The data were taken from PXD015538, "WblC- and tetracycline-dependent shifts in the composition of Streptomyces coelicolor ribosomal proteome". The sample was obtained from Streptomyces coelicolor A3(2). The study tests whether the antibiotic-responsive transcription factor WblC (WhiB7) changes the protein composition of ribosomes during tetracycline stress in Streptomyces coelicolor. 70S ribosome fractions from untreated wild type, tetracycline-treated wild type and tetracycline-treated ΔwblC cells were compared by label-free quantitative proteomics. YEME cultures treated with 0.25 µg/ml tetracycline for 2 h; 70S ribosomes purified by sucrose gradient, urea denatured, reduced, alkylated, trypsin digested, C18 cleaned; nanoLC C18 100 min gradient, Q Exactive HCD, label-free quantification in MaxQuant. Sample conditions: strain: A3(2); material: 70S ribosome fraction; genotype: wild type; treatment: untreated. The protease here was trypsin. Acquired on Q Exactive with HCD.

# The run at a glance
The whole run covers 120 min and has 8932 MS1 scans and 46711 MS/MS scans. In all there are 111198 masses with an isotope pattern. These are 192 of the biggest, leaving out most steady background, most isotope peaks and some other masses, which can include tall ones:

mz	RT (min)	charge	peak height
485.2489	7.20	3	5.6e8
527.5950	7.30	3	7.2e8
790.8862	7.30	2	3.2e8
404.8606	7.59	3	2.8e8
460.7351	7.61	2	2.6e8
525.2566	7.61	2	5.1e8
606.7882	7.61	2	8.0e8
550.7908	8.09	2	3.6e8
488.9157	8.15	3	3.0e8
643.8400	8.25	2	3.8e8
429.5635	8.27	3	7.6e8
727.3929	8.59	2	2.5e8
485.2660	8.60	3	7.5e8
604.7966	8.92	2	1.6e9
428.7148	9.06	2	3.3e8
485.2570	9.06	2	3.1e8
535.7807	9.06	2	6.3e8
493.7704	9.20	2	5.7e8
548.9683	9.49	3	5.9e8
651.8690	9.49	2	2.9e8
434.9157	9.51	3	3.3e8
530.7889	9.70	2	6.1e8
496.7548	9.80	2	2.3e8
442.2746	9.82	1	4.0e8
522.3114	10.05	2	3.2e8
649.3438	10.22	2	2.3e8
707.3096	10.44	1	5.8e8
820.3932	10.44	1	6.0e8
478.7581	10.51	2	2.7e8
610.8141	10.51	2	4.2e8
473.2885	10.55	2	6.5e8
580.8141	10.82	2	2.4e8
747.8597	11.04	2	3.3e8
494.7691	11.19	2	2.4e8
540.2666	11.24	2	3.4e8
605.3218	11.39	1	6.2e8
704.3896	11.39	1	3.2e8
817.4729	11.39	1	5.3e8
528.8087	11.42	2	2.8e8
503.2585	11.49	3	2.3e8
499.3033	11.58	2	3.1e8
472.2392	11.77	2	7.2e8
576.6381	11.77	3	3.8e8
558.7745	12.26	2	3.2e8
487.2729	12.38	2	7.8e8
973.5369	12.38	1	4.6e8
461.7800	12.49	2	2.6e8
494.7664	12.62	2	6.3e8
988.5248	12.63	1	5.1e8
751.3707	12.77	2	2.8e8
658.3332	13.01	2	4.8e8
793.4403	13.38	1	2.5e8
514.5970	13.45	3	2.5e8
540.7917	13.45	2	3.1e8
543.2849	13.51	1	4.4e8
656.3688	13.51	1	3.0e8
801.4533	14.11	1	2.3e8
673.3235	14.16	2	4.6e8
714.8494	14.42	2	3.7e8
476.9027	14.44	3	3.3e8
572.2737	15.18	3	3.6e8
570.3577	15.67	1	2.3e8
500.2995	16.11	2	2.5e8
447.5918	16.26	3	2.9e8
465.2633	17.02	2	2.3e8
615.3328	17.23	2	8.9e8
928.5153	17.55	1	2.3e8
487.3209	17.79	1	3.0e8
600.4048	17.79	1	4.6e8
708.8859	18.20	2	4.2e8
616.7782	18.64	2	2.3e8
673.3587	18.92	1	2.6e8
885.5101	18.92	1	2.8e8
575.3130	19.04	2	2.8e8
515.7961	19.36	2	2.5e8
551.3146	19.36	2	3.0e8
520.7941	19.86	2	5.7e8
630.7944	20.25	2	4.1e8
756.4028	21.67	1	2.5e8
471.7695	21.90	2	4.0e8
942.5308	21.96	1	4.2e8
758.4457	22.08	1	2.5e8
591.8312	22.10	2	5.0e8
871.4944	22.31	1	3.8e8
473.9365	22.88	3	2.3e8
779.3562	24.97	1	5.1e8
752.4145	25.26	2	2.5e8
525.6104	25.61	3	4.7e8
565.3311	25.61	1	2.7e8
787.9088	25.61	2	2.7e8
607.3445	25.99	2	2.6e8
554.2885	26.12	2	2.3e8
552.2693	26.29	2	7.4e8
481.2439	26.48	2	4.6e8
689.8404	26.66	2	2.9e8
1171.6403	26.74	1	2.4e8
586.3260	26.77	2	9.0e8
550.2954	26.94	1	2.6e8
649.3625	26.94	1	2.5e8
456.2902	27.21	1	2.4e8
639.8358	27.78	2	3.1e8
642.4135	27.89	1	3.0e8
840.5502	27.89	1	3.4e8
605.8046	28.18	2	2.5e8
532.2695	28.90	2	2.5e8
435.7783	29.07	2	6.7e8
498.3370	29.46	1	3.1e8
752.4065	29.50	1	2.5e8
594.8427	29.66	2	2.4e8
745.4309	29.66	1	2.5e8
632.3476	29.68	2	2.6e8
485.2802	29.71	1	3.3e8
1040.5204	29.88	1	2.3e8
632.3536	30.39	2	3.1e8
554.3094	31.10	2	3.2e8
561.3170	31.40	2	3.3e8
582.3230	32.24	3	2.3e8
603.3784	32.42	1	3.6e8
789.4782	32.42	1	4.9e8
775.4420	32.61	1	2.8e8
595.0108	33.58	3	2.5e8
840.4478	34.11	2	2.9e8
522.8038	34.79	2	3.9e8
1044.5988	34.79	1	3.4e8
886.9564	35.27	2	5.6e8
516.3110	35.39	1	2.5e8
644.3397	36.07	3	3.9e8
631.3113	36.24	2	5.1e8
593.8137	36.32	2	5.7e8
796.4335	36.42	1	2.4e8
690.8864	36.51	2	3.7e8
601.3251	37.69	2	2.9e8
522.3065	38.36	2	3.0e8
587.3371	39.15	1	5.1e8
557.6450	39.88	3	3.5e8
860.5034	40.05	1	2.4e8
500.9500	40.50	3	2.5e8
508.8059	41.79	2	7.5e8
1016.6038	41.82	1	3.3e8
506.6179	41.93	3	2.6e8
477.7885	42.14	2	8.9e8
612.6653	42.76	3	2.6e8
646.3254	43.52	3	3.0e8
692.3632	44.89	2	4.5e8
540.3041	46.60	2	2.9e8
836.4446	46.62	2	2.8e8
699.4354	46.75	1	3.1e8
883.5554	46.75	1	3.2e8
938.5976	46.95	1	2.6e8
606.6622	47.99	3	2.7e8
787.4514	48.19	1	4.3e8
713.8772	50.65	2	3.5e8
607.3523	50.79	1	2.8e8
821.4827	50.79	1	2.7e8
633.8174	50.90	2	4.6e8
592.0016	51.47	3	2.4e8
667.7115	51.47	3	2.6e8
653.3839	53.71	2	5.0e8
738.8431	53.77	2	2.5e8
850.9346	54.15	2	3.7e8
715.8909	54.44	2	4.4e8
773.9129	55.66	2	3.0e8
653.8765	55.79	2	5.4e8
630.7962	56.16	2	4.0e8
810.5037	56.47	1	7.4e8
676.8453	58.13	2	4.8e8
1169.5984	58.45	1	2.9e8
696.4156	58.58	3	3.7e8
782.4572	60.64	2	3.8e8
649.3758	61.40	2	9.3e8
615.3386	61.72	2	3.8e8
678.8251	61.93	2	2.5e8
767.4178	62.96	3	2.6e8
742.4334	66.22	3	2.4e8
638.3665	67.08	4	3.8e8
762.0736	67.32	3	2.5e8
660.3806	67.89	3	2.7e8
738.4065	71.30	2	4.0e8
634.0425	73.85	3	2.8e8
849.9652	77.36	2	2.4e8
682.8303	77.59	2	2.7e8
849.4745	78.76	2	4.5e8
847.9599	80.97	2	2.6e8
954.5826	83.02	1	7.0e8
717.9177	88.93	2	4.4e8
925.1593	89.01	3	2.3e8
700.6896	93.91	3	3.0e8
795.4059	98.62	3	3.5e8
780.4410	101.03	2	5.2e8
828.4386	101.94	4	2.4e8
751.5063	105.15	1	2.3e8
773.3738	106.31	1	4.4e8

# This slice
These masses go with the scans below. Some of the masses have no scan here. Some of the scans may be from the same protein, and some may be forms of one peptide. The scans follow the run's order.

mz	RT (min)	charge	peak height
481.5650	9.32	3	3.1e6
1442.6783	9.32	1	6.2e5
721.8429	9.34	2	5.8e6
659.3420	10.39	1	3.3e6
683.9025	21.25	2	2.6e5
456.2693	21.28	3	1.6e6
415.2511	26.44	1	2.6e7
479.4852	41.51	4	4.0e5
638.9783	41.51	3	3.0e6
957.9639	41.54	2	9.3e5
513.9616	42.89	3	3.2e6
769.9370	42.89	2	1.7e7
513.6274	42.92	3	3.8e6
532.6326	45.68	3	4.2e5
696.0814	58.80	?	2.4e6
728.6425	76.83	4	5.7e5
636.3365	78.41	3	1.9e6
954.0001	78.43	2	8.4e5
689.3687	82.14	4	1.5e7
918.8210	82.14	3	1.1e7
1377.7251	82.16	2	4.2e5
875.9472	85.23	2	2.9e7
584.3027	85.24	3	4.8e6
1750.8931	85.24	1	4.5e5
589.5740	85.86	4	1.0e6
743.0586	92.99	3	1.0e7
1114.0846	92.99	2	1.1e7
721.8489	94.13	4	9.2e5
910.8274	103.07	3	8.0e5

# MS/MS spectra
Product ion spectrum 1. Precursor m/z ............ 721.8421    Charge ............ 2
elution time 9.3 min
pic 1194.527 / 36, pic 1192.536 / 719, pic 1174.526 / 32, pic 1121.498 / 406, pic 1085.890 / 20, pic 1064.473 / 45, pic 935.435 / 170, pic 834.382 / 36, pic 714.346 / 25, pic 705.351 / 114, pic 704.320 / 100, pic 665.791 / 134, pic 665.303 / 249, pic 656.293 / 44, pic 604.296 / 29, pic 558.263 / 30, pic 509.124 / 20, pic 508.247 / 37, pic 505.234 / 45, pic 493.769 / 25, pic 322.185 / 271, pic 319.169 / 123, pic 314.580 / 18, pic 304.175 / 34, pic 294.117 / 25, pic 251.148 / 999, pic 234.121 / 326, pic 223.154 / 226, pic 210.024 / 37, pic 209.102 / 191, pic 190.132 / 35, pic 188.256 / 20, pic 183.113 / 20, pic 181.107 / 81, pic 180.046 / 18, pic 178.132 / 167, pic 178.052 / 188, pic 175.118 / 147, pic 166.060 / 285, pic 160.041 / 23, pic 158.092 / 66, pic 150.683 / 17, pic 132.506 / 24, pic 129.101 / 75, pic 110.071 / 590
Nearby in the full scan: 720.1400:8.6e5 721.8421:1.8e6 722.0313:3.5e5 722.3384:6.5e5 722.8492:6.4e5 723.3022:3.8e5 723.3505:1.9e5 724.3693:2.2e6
Best match: LHAGETETVGESGR
How sure: high
Also possible: -
Source protein: DNA-directed RNA polymerase subunit beta (rpoB, Q9L0L0)
Identified fragments: 251.148 (b2), 1192.536 (y12), 110.071 (immonium H), 1121.498 (y11), 322.185 (b3), 665.303 (y13^2+), 223.154 (a2), 209.102 (internal HA), 935.435 (y9), 175.118 (y1), 319.169 (y3), 705.351 (y7), 181.107 (internal HA-CO), 158.092 (y1-NH3), 505.234 (y5), 1064.473 (y10), 656.293 (y13-H2O^2+), 508.247 (b5), 834.382 (y8), 304.175 (b3-H2O), 1174.526 (y12-H2O), 604.296 (y6)

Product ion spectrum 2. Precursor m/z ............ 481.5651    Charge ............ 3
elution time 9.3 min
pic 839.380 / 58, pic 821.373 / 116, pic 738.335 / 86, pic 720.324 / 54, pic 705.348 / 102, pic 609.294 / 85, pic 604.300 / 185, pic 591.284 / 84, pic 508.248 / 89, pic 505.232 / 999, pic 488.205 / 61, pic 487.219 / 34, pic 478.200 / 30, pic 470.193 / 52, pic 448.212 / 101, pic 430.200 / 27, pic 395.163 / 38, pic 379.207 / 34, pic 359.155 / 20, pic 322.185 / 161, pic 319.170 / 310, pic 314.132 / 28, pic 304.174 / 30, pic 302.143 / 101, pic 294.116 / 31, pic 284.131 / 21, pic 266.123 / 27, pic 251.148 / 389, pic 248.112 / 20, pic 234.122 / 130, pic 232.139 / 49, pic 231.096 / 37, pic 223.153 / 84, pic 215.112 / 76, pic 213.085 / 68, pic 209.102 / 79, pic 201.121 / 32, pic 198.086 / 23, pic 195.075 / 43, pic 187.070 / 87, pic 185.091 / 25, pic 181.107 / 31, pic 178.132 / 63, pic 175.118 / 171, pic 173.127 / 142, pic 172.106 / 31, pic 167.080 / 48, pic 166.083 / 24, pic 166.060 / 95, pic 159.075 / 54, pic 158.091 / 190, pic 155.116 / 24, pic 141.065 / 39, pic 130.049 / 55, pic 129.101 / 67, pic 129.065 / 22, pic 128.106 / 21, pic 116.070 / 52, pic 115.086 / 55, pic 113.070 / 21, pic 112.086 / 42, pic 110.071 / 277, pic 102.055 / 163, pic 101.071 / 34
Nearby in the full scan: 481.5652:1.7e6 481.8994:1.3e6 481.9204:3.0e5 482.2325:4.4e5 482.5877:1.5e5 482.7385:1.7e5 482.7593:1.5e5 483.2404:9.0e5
Same neutral mass as scan 1, at another charge and at about the same time. Recurring here: that scan's b2, b3, b5, y1, y3, y5, y6 and y7.
Best match: LHAGETETVGESGR
How sure: high
Also possible: -
Source protein: DNA-directed RNA polymerase subunit beta (rpoB, Q9L0L0)
Identified fragments: 505.232 (y5), 251.148 (b2), 319.170 (y3), 110.071 (immonium H), 158.091 (y1-NH3), 604.300 (y6), 175.118 (y1), 102.055 (immonium E), 322.185 (b3), 173.127 (internal TV-CO), 821.373 (b8-H2O), 705.348 (y7), 302.143 (y3-NH3), 448.212 (y4), 508.248 (b5), 187.070 (internal GE), 738.335 (b7), 609.294 (b6), 591.284 (b6-H2O), 223.153 (a2), 209.102 (internal HA), 215.112 (y2-NH3), 213.085 (internal ET-H2O), 488.205 (y5-NH3), 839.380 (b8), 159.075 (internal GE-CO), 720.324 (b7-H2O), 232.139 (y2), 112.086 (immonium R-NH3), 395.163 (internal HAGE), 231.096 (internal ET), 487.219 (y5-H2O), 379.207 (b4), 101.071 (internal AG-CO), 201.121 (internal TV), 181.107 (internal HA-CO), 304.174 (b3-H2O), 266.123 (internal HAG), 430.200 (y4-H2O), 129.065 (internal AG), 359.155 (internal AGET)

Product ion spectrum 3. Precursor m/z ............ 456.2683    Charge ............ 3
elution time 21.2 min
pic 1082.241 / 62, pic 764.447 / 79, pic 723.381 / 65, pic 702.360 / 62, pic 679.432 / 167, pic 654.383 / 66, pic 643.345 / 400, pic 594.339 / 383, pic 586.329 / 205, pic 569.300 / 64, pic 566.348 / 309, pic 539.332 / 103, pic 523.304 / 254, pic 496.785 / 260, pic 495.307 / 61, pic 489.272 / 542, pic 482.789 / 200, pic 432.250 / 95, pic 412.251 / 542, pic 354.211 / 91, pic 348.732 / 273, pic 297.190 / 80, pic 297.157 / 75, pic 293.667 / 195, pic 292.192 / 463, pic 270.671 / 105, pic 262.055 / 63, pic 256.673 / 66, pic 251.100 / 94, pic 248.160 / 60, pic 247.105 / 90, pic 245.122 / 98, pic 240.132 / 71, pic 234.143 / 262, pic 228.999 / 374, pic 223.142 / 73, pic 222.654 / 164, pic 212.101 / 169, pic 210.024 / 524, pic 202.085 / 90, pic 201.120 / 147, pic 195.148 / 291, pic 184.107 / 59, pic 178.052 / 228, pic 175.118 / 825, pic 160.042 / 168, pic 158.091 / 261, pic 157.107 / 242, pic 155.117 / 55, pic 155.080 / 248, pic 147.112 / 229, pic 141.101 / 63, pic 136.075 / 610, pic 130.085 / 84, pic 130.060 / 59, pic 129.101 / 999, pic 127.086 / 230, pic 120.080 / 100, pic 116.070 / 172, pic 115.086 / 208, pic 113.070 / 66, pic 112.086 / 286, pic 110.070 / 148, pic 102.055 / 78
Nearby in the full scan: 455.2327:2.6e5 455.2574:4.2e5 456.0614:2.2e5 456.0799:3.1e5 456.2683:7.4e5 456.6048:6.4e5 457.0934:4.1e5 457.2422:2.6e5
Best match: RRLNALGPGGLSR
How sure: high
Also possible: -
Source protein: DNA-directed RNA polymerase subunit beta (rpoB, Q9L0L0)
Identified fragments: 175.118 (y1), 412.251 (internal LNAL), 489.272 (y5), 643.345 (y7), 594.339 (b5-NH3), 112.086 (immonium R-NH3), 158.091 (y1-NH3), 496.785 (b10^2+), 523.304 (b4-NH3), 157.107 (b2^2+), 586.329 (y6), 293.667 (y6^2+), 212.101 (internal GPG), 270.671 (b4^2+), 245.122 (y2-NH3), 432.250 (y4), 354.211 (b6-NH3^2+), 297.190 (b5-H2O^2+), 764.447 (b7-NH3), 569.300 (y6-NH3)

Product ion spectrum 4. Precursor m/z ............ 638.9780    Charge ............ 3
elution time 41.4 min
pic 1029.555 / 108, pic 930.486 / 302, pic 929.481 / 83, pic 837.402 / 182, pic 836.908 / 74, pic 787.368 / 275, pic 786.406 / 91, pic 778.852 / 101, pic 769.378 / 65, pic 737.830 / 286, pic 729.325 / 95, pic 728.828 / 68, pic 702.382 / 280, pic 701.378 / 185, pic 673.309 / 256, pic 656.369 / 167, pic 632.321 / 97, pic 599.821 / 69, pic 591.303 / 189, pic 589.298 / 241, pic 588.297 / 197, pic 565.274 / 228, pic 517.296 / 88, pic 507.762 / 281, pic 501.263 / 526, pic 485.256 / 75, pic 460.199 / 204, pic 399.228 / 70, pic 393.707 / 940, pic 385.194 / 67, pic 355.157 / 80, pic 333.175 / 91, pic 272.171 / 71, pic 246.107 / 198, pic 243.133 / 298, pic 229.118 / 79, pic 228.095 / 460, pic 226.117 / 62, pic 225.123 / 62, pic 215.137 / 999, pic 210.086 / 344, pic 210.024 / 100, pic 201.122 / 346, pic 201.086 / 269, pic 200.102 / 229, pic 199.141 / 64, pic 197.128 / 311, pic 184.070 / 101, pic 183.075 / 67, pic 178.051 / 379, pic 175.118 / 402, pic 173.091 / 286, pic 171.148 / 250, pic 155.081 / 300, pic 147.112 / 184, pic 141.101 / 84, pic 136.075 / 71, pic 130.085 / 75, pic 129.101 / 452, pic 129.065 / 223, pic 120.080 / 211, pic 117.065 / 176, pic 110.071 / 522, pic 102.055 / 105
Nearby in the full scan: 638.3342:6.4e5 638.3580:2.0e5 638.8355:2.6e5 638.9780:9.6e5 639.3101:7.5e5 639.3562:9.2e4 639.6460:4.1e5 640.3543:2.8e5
Best match: EIVVETDDIDHFGNRR
How sure: high
Also possible: -
Source protein: DNA-directed RNA polymerase subunit beta (rpoB, Q9L0L0)
Identified fragments: 215.137 (a2), 393.707 (y6^2+), 110.071 (immonium H), 175.118 (y1), 201.122 (internal VE-CO), 243.133 (b2), 737.830 (y12^2+), 507.762 (y8^2+), 787.368 (y13^2+), 673.309 (y11^2+), 171.148 (internal VV-CO), 565.274 (y9^2+), 120.080 (immonium F), 102.055 (a1), 778.852 (y13-NH3^2+), 632.321 (y5-NH3), 729.325 (y12-NH3^2+), 786.406 (y6), 229.118 (internal VE), 485.256 (y4-NH3), 836.908 (y14^2+), 728.828 (y12-H2O^2+), 385.194 (y6-NH3^2+), 769.378 (y6-NH3), 199.141 (internal VV), 225.123 (b2-H2O)

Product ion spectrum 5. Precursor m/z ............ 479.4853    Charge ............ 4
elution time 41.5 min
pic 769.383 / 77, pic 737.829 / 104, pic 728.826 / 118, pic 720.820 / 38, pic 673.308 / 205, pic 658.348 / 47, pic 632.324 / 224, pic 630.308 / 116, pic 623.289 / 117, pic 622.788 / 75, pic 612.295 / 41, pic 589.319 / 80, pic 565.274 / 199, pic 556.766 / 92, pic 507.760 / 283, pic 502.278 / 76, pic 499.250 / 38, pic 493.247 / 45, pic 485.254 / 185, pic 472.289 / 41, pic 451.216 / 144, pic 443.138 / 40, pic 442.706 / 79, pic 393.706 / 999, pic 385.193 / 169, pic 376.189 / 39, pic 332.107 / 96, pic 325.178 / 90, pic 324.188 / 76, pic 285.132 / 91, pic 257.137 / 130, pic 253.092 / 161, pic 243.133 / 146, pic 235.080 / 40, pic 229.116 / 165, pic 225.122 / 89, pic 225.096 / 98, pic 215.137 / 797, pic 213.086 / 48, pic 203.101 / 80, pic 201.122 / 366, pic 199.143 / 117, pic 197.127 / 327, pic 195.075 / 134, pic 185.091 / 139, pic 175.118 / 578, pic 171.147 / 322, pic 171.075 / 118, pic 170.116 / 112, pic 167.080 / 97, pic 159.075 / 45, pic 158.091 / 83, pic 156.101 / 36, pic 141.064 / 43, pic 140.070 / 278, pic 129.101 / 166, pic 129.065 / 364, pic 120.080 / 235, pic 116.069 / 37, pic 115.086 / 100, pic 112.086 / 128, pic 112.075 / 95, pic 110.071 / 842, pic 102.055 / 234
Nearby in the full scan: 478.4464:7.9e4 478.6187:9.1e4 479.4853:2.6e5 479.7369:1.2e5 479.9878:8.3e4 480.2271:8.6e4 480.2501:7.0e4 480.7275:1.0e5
The same neutral mass as scan 4, in a different charge state and at about the same time. Recurring here: that scan's b2, y1, y6^2+, y8^2+, y9^2+, y11^2+ and y12^2+.
Best match: EIVVETDDIDHFGNRR
How sure: high
Also possible: -
Source protein: DNA-directed RNA polymerase subunit beta (rpoB, Q9L0L0)
Identified fragments: 393.706 (y6^2+), 110.071 (immonium H), 215.137 (a2), 175.118 (y1), 201.122 (internal VE-CO), 171.147 (internal VV-CO), 507.760 (y8^2+), 120.080 (immonium F), 102.055 (a1), 632.324 (y5-NH3), 673.308 (y11^2+), 565.274 (y9^2+), 485.254 (y4-NH3), 385.193 (y6-NH3^2+), 229.116 (internal VE), 253.092 (internal DH), 243.133 (b2), 451.216 (y7^2+), 257.137 (internal HF-CO), 112.086 (immonium R-NH3), 728.826 (y12-H2O^2+), 199.143 (internal VV), 737.829 (y12^2+), 225.096 (internal DH-CO), 332.107 (internal TDD), 556.766 (y9-NH3^2+), 285.132 (internal HF), 325.178 (y5^2+), 225.122 (b2-H2O), 158.091 (y1-NH3), 442.706 (y7-NH3^2+), 769.383 (y6-NH3), 502.278 (y4), 324.188 (b3-H2O), 622.788 (y10^2+), 499.250 (y8-NH3^2+)

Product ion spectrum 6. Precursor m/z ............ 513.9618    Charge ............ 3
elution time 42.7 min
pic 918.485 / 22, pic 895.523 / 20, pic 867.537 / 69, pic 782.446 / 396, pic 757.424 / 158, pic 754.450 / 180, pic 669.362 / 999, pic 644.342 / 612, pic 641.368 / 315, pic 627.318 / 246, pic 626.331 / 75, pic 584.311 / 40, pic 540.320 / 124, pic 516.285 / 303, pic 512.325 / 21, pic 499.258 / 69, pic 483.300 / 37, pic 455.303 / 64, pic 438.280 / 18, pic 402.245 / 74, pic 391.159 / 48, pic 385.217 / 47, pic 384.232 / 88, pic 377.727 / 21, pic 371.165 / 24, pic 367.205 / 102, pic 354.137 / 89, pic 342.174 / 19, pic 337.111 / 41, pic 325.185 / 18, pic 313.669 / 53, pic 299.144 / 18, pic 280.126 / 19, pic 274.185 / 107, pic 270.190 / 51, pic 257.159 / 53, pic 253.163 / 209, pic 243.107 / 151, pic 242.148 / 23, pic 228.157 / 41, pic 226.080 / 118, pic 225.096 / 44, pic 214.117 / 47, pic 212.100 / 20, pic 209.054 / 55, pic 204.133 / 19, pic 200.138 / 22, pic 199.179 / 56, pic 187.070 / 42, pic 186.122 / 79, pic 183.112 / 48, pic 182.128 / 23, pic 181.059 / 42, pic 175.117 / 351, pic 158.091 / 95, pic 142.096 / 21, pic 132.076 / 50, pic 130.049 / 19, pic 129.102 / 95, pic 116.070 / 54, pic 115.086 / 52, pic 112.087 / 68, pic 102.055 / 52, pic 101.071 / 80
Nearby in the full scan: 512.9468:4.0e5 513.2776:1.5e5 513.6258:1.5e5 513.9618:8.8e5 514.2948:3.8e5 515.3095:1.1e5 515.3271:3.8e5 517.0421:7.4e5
Best match: IRNVGELIQNQVR via the M+1 peak
How sure: high
Also possible: -
Source protein: DNA-directed RNA polymerase subunit beta (rpoB, Q9L0L0)
Identified fragments: 669.362 (b6), 644.342 (y5), 782.446 (b7), 175.117 (y1), 641.368 (a6), 516.285 (y4), 627.318 (y5-NH3), 253.163 (b2-NH3), 754.450 (a7), 757.424 (y6), 243.107 (internal QN), 540.320 (b5), 274.185 (y2), 367.205 (b3-NH3), 158.091 (y1-NH3), 384.232 (b3), 101.071 (immonium Q), 186.122 (internal NV-CO), 402.245 (y3), 867.537 (a8), 499.258 (y4-NH3), 112.087 (immonium R-NH3), 455.303 (a4), 257.159 (y2-NH3), 102.055 (immonium E), 270.190 (b2), 214.117 (internal NV), 385.217 (y3-NH3), 187.070 (internal GE), 483.300 (b4), 371.165 (internal QNQ), 242.148 (internal IQ), 512.325 (a5), 895.523 (b8), 342.174 (internal NQV)

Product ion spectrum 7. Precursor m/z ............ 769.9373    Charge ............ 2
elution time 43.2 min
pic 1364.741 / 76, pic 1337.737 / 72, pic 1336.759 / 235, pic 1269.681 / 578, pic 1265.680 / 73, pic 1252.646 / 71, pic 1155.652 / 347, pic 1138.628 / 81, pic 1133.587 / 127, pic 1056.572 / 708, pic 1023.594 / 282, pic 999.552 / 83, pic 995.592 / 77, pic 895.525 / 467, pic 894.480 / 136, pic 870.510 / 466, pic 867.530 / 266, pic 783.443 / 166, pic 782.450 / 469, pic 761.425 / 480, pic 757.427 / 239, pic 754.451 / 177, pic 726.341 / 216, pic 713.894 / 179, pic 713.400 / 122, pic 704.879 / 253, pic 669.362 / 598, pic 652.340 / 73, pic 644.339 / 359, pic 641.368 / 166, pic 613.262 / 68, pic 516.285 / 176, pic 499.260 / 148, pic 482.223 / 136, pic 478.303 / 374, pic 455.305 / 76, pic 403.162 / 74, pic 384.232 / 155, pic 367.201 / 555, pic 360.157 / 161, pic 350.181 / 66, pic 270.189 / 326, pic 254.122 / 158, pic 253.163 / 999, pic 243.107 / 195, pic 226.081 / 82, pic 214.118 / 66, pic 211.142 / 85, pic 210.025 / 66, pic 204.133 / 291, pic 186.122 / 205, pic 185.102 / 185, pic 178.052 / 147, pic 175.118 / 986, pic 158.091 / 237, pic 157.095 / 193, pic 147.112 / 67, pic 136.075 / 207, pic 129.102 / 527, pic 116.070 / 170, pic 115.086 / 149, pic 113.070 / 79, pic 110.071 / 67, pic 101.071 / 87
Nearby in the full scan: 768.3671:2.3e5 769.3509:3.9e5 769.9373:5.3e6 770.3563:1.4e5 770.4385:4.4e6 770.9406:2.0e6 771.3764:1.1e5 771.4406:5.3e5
Best match: IRNVGELIQNQVR
How sure: high
Also possible: -
Source protein: DNA-directed RNA polymerase subunit beta (rpoB, Q9L0L0)
Identified fragments: 253.163 (b2-NH3), 175.118 (y1), 1056.572 (y9), 669.362 (b6), 1269.681 (y11), 367.201 (b3-NH3), 129.102 (internal VG-CO), 761.425 (prec-NH3^2+), 782.450 (b7), 895.525 (b8), 870.510 (y7), 644.339 (y5), 1155.652 (y10), 270.189 (b2), 1023.594 (b9), 867.530 (a8), 704.879 (y12-NH3^2+), 757.427 (y6), 158.091 (y1-NH3), 1336.759 (a12), 186.122 (internal NV-CO), 243.107 (internal QN), 157.095 (internal VG), 754.451 (a7), 516.285 (y4), 641.368 (a6), 384.232 (b3), 499.260 (y4-NH3), 713.400 (y12^2+), 101.071 (immonium Q), 999.552 (y8), 1138.628 (y10-NH3), 995.592 (a9), 1364.741 (b12), 1265.680 (b11), 652.340 (b6-NH3), 1252.646 (y11-NH3), 214.118 (internal NV)

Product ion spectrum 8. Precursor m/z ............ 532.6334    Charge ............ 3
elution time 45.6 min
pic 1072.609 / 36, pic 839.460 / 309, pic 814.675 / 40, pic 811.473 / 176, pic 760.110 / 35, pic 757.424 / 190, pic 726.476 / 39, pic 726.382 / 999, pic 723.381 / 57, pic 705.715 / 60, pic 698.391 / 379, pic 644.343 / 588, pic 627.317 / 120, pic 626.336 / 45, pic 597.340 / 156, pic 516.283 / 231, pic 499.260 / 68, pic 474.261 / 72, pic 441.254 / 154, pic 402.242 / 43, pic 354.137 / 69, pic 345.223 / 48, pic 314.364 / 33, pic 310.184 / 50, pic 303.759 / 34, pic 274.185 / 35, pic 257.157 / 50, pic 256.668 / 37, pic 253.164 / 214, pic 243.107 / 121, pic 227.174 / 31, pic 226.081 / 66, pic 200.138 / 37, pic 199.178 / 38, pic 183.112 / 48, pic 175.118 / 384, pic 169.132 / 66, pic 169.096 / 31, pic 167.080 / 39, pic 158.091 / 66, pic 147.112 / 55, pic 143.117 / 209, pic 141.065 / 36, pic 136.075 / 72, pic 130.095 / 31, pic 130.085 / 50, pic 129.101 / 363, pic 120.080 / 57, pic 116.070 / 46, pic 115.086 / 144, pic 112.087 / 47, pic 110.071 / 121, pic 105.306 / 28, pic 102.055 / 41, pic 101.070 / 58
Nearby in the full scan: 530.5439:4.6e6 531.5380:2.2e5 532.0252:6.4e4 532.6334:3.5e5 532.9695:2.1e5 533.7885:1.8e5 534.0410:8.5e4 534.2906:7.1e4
Against scan 7, this peptide measures about 57.02 Da heavier. Recurring here: that scan's y1, y4, y5 and y6. Moved by the same mass: scan 7's b3 to 441.254, b6 to 726.382, b7 to 839.460.
Best match: [Carbamidomethyl]-IRNVGELIQNQVR
How sure: medium
Also possible: -
Source protein: DNA-directed RNA polymerase subunit beta (rpoB, Q9L0L0), if the peptide is right
Identified fragments: 726.382 (b6), 644.343 (y5), 175.118 (y1), 698.391 (a6), 839.460 (b7), 516.283 (y4), 143.117 (a1), 757.424 (y6), 811.473 (a7), 597.340 (b5), 441.254 (b3), 243.107 (internal QN), 627.317 (y5-NH3), 499.260 (y4-NH3), 158.091 (y1-NH3), 101.070 (immonium Q), 310.184 (b2-NH3), 257.157 (y2-NH3), 112.087 (immonium R-NH3), 626.336 (y11-H2O^2+), 402.242 (y3), 102.055 (immonium E), 199.178 (internal LI-CO), 274.185 (y2), 227.174 (internal LI)

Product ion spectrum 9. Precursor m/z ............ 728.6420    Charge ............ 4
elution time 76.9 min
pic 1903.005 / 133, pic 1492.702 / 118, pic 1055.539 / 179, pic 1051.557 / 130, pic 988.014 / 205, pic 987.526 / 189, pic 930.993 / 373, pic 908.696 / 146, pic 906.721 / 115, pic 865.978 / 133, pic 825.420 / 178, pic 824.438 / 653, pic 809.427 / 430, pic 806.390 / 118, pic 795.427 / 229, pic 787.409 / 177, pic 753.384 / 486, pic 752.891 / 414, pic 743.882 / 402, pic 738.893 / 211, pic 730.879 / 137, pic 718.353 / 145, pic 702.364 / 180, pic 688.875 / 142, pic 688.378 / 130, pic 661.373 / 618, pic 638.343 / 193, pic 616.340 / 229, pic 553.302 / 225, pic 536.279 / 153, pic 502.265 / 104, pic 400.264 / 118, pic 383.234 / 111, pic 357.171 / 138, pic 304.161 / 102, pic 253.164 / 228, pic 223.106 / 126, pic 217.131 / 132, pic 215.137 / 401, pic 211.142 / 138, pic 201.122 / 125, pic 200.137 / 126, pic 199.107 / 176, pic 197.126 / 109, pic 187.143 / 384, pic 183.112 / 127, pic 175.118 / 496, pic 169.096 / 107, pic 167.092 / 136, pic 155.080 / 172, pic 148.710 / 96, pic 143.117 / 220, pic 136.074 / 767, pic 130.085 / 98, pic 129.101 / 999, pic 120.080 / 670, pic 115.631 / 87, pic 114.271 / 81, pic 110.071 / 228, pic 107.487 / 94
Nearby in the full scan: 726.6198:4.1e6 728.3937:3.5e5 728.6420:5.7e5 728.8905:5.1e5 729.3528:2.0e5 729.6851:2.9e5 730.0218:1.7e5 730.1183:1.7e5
Best match: LRPGEPPTREAAQTLLENLYFNPKR via the M+1 peak
How sure: high
Also possible: -
Source protein: DNA-directed RNA polymerase subunit beta (rpoB, Q9L0L0)
Identified fragments: 136.074 (immonium Y), 120.080 (immonium F), 824.438 (y6), 661.373 (y5), 175.118 (y1), 809.427 (b15^2+), 752.891 (b14^2+), 743.882 (b14-H2O^2+), 215.137 (internal TL), 187.143 (internal TL-CO), 253.164 (b2-NH3), 553.302 (b5), 638.343 (b12^2+), 987.526 (b18^2+), 702.364 (b13^2+), 199.107 (internal PT), 155.080 (internal PG), 536.279 (b5-NH3), 357.171 (internal LEN), 865.978 (b16^2+), 688.378 (y17^3+), 1051.557 (y8), 400.264 (y3), 383.234 (y3-NH3), 197.126 (internal TL-H2O), 502.265 (b14^3+)

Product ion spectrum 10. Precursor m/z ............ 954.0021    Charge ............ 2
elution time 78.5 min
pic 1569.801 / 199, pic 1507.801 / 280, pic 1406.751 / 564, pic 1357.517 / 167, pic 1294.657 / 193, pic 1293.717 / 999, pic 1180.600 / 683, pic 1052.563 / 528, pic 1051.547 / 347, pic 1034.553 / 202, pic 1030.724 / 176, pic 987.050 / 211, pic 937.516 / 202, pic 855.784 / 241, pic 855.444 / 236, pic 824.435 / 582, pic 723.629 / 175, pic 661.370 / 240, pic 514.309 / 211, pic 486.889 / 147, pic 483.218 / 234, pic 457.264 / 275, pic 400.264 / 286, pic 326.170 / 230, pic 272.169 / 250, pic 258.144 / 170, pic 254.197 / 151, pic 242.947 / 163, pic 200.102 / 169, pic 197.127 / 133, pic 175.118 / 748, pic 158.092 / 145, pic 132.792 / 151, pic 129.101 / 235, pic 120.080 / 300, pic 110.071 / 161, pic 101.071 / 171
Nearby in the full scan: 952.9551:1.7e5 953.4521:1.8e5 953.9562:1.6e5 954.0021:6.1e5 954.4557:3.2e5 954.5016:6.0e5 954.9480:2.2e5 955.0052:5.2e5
Best match: EAAQTLLENLYFNPKR
How sure: high
Also possible: -
Source protein: DNA-directed RNA polymerase subunit beta (rpoB, Q9L0L0)
Identified fragments: 175.118 (y1), 1180.600 (y9), 824.435 (y6), 1406.751 (y11), 1051.547 (y8), 120.080 (immonium F), 400.264 (y3), 1507.801 (y12), 457.264 (internal TLLE), 661.370 (y5), 483.218 (b5-H2O), 514.309 (y4), 937.516 (y7), 101.071 (immonium Q), 200.102 (internal AQ), 158.092 (y1-NH3)

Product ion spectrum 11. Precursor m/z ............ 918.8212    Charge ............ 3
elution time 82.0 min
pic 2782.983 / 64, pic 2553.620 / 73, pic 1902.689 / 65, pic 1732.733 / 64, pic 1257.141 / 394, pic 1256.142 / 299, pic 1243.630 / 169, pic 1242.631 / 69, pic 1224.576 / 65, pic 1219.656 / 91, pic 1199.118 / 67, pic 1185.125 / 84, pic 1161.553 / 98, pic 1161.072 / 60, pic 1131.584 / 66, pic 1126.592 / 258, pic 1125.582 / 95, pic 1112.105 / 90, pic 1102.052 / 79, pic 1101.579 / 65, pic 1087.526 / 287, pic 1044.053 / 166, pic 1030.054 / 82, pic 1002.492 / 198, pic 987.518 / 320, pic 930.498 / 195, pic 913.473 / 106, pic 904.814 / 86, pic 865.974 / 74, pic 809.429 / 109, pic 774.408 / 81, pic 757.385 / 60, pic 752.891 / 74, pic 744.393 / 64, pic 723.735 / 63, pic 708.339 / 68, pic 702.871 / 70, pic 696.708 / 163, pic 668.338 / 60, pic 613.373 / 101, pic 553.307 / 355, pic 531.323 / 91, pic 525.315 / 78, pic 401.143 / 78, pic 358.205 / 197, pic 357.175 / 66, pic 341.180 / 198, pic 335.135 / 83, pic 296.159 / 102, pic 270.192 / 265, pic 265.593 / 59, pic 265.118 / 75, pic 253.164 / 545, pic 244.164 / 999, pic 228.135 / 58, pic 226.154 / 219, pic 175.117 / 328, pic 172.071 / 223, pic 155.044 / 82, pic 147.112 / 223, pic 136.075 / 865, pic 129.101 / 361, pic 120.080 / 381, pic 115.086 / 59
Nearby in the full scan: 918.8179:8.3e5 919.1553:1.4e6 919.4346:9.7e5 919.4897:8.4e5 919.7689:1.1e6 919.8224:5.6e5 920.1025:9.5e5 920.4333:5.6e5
Best match: LRPGEPPTREAAQTLLENLYFNPK
How sure: high
Also possible: -
Source protein: DNA-directed RNA polymerase subunit beta (rpoB, Q9L0L0)
Identified fragments: 244.164 (y2), 136.075 (immonium Y), 253.164 (b2-NH3), 120.080 (immonium F), 129.101 (y1-H2O), 553.307 (b5), 175.117 (b3-H2O^2+), 987.518 (b18^2+), 1256.142 (b22^2+), 270.192 (b2), 147.112 (y1), 226.154 (y2-H2O), 341.180 (y3-NH3), 358.205 (y3), 930.498 (b17^2+), 1044.053 (b19^2+), 809.429 (b15^2+), 296.159 (internal PPT), 1125.582 (b20^2+), 752.891 (b14^2+), 865.974 (b16^2+), 1199.118 (b21^2+), 357.175 (internal LEN), 1101.579 (y19^2+), 744.393 (b14-NH3^2+), 668.338 (y5), 228.135 (internal NL)

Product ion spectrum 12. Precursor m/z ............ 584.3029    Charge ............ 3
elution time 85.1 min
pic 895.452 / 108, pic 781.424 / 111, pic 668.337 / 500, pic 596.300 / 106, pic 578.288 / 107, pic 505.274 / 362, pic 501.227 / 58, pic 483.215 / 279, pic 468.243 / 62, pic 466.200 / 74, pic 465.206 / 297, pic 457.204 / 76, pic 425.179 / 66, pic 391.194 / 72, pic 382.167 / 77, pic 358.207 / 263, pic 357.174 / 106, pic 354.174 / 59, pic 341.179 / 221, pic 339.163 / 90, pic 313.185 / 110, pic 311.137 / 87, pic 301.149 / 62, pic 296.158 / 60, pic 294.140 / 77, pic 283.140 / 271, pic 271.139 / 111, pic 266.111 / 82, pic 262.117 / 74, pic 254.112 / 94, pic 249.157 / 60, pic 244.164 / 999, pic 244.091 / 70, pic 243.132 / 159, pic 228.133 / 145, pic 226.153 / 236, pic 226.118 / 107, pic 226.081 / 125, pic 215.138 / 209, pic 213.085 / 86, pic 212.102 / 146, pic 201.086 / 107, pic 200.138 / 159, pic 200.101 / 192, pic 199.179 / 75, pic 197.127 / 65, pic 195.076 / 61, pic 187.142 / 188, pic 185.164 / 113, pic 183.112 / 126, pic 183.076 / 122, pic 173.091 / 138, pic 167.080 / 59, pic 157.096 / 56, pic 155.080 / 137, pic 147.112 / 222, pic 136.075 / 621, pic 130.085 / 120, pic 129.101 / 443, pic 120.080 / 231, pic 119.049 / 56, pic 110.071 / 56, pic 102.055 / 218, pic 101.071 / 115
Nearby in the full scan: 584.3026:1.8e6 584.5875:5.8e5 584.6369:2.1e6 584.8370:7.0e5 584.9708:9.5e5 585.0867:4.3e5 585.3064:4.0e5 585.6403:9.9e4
Relative to scan 10, this peptide measures about 156.10 Da lighter. Moved by the same mass: scan 10's y3 to 244.164 (y2 here), y4 to 358.207 (y3 here), y5 to 505.274 (y4 here), y6 to 668.337 (y5 here), y7 to 781.424 (y6 here).
Best match: EAAQTLLENLYFNPK
How sure: high
Also possible: -
Source protein: DNA-directed RNA polymerase subunit beta (rpoB, Q9L0L0)
Identified fragments: 244.164 (y2), 136.075 (immonium Y), 668.337 (y5), 129.101 (y1-H2O), 505.274 (y4), 483.215 (b5-H2O), 283.140 (internal YF-CO), 358.207 (y3), 226.153 (y2-H2O), 120.080 (immonium F), 147.112 (y1), 341.179 (y3-NH3), 102.055 (a1), 215.138 (internal TL), 200.101 (internal AQ), 187.142 (internal TL-CO), 200.138 (internal NL-CO), 243.132 (internal LE), 212.102 (internal NP), 228.133 (internal NL), 173.091 (a2), 226.081 (internal EN-H2O), 183.076 (b2-H2O), 130.085 (y1-NH3), 101.071 (immonium Q), 271.139 (internal AAQ), 781.424 (y6), 895.452 (y7), 201.086 (b2), 596.300 (b6-H2O), 357.174 (internal LEN), 254.112 (b3-H2O), 339.163 (internal LEN-H2O), 311.137 (internal YF), 382.167 (b4-H2O), 262.117 (internal FN), 391.194 (internal NLY), 244.091 (internal EN), 425.179 (internal YFN), 197.127 (internal TL-H2O), 301.149 (internal AQT), 501.227 (b5)

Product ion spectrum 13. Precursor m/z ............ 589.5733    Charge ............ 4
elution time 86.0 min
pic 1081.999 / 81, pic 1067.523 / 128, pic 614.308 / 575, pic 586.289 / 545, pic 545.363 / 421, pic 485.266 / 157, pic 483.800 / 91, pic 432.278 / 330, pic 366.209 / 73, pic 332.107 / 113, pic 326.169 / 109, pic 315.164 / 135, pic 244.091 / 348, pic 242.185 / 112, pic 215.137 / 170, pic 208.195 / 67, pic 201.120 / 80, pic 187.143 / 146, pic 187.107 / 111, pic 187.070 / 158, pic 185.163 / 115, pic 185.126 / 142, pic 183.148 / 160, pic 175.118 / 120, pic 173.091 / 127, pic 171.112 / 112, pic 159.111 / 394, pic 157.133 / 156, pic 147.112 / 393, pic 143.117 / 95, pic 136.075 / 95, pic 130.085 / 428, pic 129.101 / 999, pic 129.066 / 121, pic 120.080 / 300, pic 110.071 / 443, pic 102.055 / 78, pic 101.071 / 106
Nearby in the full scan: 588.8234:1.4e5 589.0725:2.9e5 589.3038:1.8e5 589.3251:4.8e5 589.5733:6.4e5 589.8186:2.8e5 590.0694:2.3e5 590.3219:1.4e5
Best match: KLGADEPLDAGVLTTDDVIATIK
How sure: fairly high
Also possible: -
Source protein: DNA-directed RNA polymerase subunit beta (rpoB, Q9L0L0)
Identified fragments: 129.101 (y1-H2O), 614.308 (b6), 130.085 (y1-NH3), 545.363 (y5), 147.112 (y1), 244.091 (internal GAD), 432.278 (y4), 485.266 (b5), 1067.523 (b11), 332.107 (internal TDD), 242.185 (b2), 326.169 (internal PLD), 102.055 (immonium E)

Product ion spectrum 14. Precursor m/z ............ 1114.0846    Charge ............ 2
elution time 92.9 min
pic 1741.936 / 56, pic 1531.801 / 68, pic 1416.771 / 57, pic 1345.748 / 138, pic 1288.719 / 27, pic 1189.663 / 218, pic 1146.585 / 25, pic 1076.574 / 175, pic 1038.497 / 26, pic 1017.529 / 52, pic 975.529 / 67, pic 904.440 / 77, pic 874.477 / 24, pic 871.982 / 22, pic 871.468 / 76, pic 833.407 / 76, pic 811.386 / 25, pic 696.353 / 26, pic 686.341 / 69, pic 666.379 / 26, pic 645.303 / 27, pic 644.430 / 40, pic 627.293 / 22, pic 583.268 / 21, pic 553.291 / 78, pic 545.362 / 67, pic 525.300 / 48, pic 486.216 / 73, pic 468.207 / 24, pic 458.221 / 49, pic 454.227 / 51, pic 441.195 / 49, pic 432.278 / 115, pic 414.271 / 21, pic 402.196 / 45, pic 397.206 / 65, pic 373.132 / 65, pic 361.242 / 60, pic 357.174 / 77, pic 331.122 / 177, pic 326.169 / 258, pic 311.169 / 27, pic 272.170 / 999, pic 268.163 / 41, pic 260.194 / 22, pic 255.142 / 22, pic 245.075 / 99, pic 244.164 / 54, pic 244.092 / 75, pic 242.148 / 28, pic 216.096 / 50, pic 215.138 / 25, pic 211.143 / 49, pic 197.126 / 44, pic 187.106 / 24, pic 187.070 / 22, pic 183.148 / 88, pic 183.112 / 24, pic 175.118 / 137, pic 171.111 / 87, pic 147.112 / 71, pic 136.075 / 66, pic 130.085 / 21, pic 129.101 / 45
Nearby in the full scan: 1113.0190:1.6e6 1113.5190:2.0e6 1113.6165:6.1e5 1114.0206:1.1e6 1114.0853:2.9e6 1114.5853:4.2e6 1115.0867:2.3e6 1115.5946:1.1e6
Against scan 13, this peptide measures about 128.11 Da lighter. Shared peaks include scan 13's y1, y4 and y5.
Best match: LGADEPLDAGVLTTDDVIATIK
How sure: high
Also possible: -
Source protein: DNA-directed RNA polymerase subunit beta (rpoB, Q9L0L0)
Identified fragments: 326.169 (internal PLD), 1189.663 (y11), 1076.574 (y10), 1345.748 (y13), 432.278 (y4), 171.111 (b2), 553.291 (internal PLDAGV), 357.174 (b4), 871.468 (y17^2+), 244.092 (internal GAD), 486.216 (b5), 147.112 (y1), 1531.801 (y15), 975.529 (y9), 545.362 (y5), 397.206 (internal PLDA), 373.132 (internal GADE), 361.242 (y3), 1416.771 (y14), 1741.936 (y17), 454.227 (internal PLDAG), 458.221 (a5), 129.101 (y1-H2O), 644.430 (y6), 242.148 (b3), 1288.719 (y12), 696.353 (b7), 1038.497 (b11), 811.386 (b8), 468.207 (b5-H2O), 874.477 (y8), 260.194 (y2), 130.085 (y1-NH3), 414.271 (y4-H2O), 583.268 (b6)
Likely also present: TNDVDGYESVQIAFGEIDPR (2+, m/z 1113.02): 175.118 (y1), 216.096 (b2), 272.170 (y2), 331.122 (b3), 686.341 (y6), 833.407 (y7), 904.440 (y8), 1017.529 (y9)

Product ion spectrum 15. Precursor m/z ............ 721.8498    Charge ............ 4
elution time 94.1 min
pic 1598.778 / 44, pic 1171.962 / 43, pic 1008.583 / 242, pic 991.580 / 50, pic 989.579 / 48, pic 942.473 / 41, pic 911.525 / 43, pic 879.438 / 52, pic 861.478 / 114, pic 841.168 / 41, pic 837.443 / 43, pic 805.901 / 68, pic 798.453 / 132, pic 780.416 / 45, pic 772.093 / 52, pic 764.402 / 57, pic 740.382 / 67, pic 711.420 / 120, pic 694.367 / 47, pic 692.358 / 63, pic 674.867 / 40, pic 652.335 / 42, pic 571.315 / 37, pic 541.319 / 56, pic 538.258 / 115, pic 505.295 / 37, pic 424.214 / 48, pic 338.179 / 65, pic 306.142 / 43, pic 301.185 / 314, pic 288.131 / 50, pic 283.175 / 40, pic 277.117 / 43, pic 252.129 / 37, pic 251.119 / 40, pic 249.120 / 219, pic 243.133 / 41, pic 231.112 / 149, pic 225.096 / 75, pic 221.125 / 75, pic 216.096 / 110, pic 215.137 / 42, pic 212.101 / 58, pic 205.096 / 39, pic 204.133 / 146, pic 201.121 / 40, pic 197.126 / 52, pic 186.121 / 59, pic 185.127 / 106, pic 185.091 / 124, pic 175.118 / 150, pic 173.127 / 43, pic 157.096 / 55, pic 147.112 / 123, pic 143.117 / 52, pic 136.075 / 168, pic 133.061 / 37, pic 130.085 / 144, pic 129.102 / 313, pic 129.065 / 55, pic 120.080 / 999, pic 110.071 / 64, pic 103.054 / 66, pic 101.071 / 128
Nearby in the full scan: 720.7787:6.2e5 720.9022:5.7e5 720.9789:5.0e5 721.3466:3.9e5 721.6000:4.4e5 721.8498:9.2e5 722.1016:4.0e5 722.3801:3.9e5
Best match: EFFGTSQLSQFMDQNNPLSGLTHKR via the M+2 peak
How sure: fairly high
Also possible: -
Source protein: DNA-directed RNA polymerase subunit beta (rpoB, Q9L0L0)
Identified fragments: 120.080 (immonium F), 1008.583 (y9), 249.120 (a2), 175.118 (y1), 798.453 (y7), 101.071 (immonium Q), 711.420 (y6), 805.901 (y14^2+), 740.382 (y13^2+), 110.071 (immonium H), 541.319 (y4), 879.438 (y15^2+), 288.131 (internal FGT-H2O), 277.117 (b2), 306.142 (internal FGT)

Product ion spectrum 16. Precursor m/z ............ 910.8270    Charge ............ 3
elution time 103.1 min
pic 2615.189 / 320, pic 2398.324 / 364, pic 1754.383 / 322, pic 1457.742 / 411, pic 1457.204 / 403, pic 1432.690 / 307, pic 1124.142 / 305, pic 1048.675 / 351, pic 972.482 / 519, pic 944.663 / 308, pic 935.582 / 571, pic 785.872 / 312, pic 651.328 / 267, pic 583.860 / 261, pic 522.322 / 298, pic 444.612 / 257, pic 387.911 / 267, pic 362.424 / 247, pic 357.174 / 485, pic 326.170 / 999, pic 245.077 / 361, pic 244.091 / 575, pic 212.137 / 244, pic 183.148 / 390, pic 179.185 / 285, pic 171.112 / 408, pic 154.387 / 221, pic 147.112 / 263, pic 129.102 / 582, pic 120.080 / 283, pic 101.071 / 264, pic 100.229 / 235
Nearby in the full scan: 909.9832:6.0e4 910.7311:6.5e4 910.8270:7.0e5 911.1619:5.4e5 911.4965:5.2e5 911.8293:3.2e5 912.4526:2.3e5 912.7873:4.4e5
Relative to scan 14, the neutral mass is about 503.30 Da heavier. Recurring here: scan 14's b2, b4 and y1. Moved by the same mass: scan 14's y4 to 935.582 (y8 here), y5 to 1048.675 (y9 here).
Best match: LGADEPLDAGVLTTDDVIATIKYLVK
How sure: low
Also possible: -
Source protein: DNA-directed RNA polymerase subunit beta (rpoB, Q9L0L0), if the peptide is right
Identified fragments: 326.170 (internal PLD), 129.102 (y1-H2O), 244.091 (internal GAD), 935.582 (y8), 357.174 (b4), 171.112 (b2), 1048.675 (y9), 522.322 (y4), 147.112 (y1)

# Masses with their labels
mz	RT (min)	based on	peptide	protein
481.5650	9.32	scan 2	LHAGETETVGESGR	rpoB
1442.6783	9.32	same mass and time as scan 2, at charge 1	LHAGETETVGESGR	rpoB
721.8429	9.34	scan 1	LHAGETETVGESGR	rpoB
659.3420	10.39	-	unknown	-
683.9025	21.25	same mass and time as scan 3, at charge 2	RRLNALGPGGLSR	rpoB
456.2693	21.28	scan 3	RRLNALGPGGLSR	rpoB
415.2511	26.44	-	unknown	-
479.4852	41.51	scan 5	EIVVETDDIDHFGNRR	rpoB
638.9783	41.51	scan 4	EIVVETDDIDHFGNRR	rpoB
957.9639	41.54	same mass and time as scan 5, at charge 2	EIVVETDDIDHFGNRR	rpoB
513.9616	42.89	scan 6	IRNVGELIQNQVR via the M+1 peak	rpoB
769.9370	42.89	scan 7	IRNVGELIQNQVR	rpoB
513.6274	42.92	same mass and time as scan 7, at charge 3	IRNVGELIQNQVR	rpoB
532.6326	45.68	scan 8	[Carbamidomethyl]-IRNVGELIQNQVR (uncertain)	rpoB, if the peptide is right
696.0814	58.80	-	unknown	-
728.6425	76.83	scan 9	LRPGEPPTREAAQTLLENLYFNPKR via the M+1 peak	rpoB
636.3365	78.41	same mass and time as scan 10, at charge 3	EAAQTLLENLYFNPKR	rpoB
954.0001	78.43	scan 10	EAAQTLLENLYFNPKR	rpoB
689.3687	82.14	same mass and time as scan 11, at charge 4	LRPGEPPTREAAQTLLENLYFNPK	rpoB
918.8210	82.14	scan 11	LRPGEPPTREAAQTLLENLYFNPK	rpoB
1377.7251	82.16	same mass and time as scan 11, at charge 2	LRPGEPPTREAAQTLLENLYFNPK	rpoB
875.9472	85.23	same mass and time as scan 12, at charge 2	EAAQTLLENLYFNPK	rpoB
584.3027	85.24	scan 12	EAAQTLLENLYFNPK	rpoB
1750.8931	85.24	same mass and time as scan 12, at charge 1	EAAQTLLENLYFNPK	rpoB
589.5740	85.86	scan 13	KLGADEPLDAGVLTTDDVIATIK	rpoB
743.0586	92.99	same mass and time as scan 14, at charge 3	LGADEPLDAGVLTTDDVIATIK	rpoB
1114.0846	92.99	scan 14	LGADEPLDAGVLTTDDVIATIK	rpoB
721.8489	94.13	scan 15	EFFGTSQLSQFMDQNNPLSGLTHKR via the M+2 peak	rpoB
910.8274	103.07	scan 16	LGADEPLDAGVLTTDDVIATIKYLVK (uncertain)	rpoB, if the peptide is right

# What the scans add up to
- Scans 1, 2, 3, 4, 5, 6, 7, 9, 10, 11, 12, 13, 14 and 15: 11 peptides of DNA-directed RNA polymerase subunit beta (rpoB, Q9L0L0). These scans cover residues 269-293, 307-329, 334-376 and 415-451 of its 1161 residues. Scans 8 and 16 may belong here too.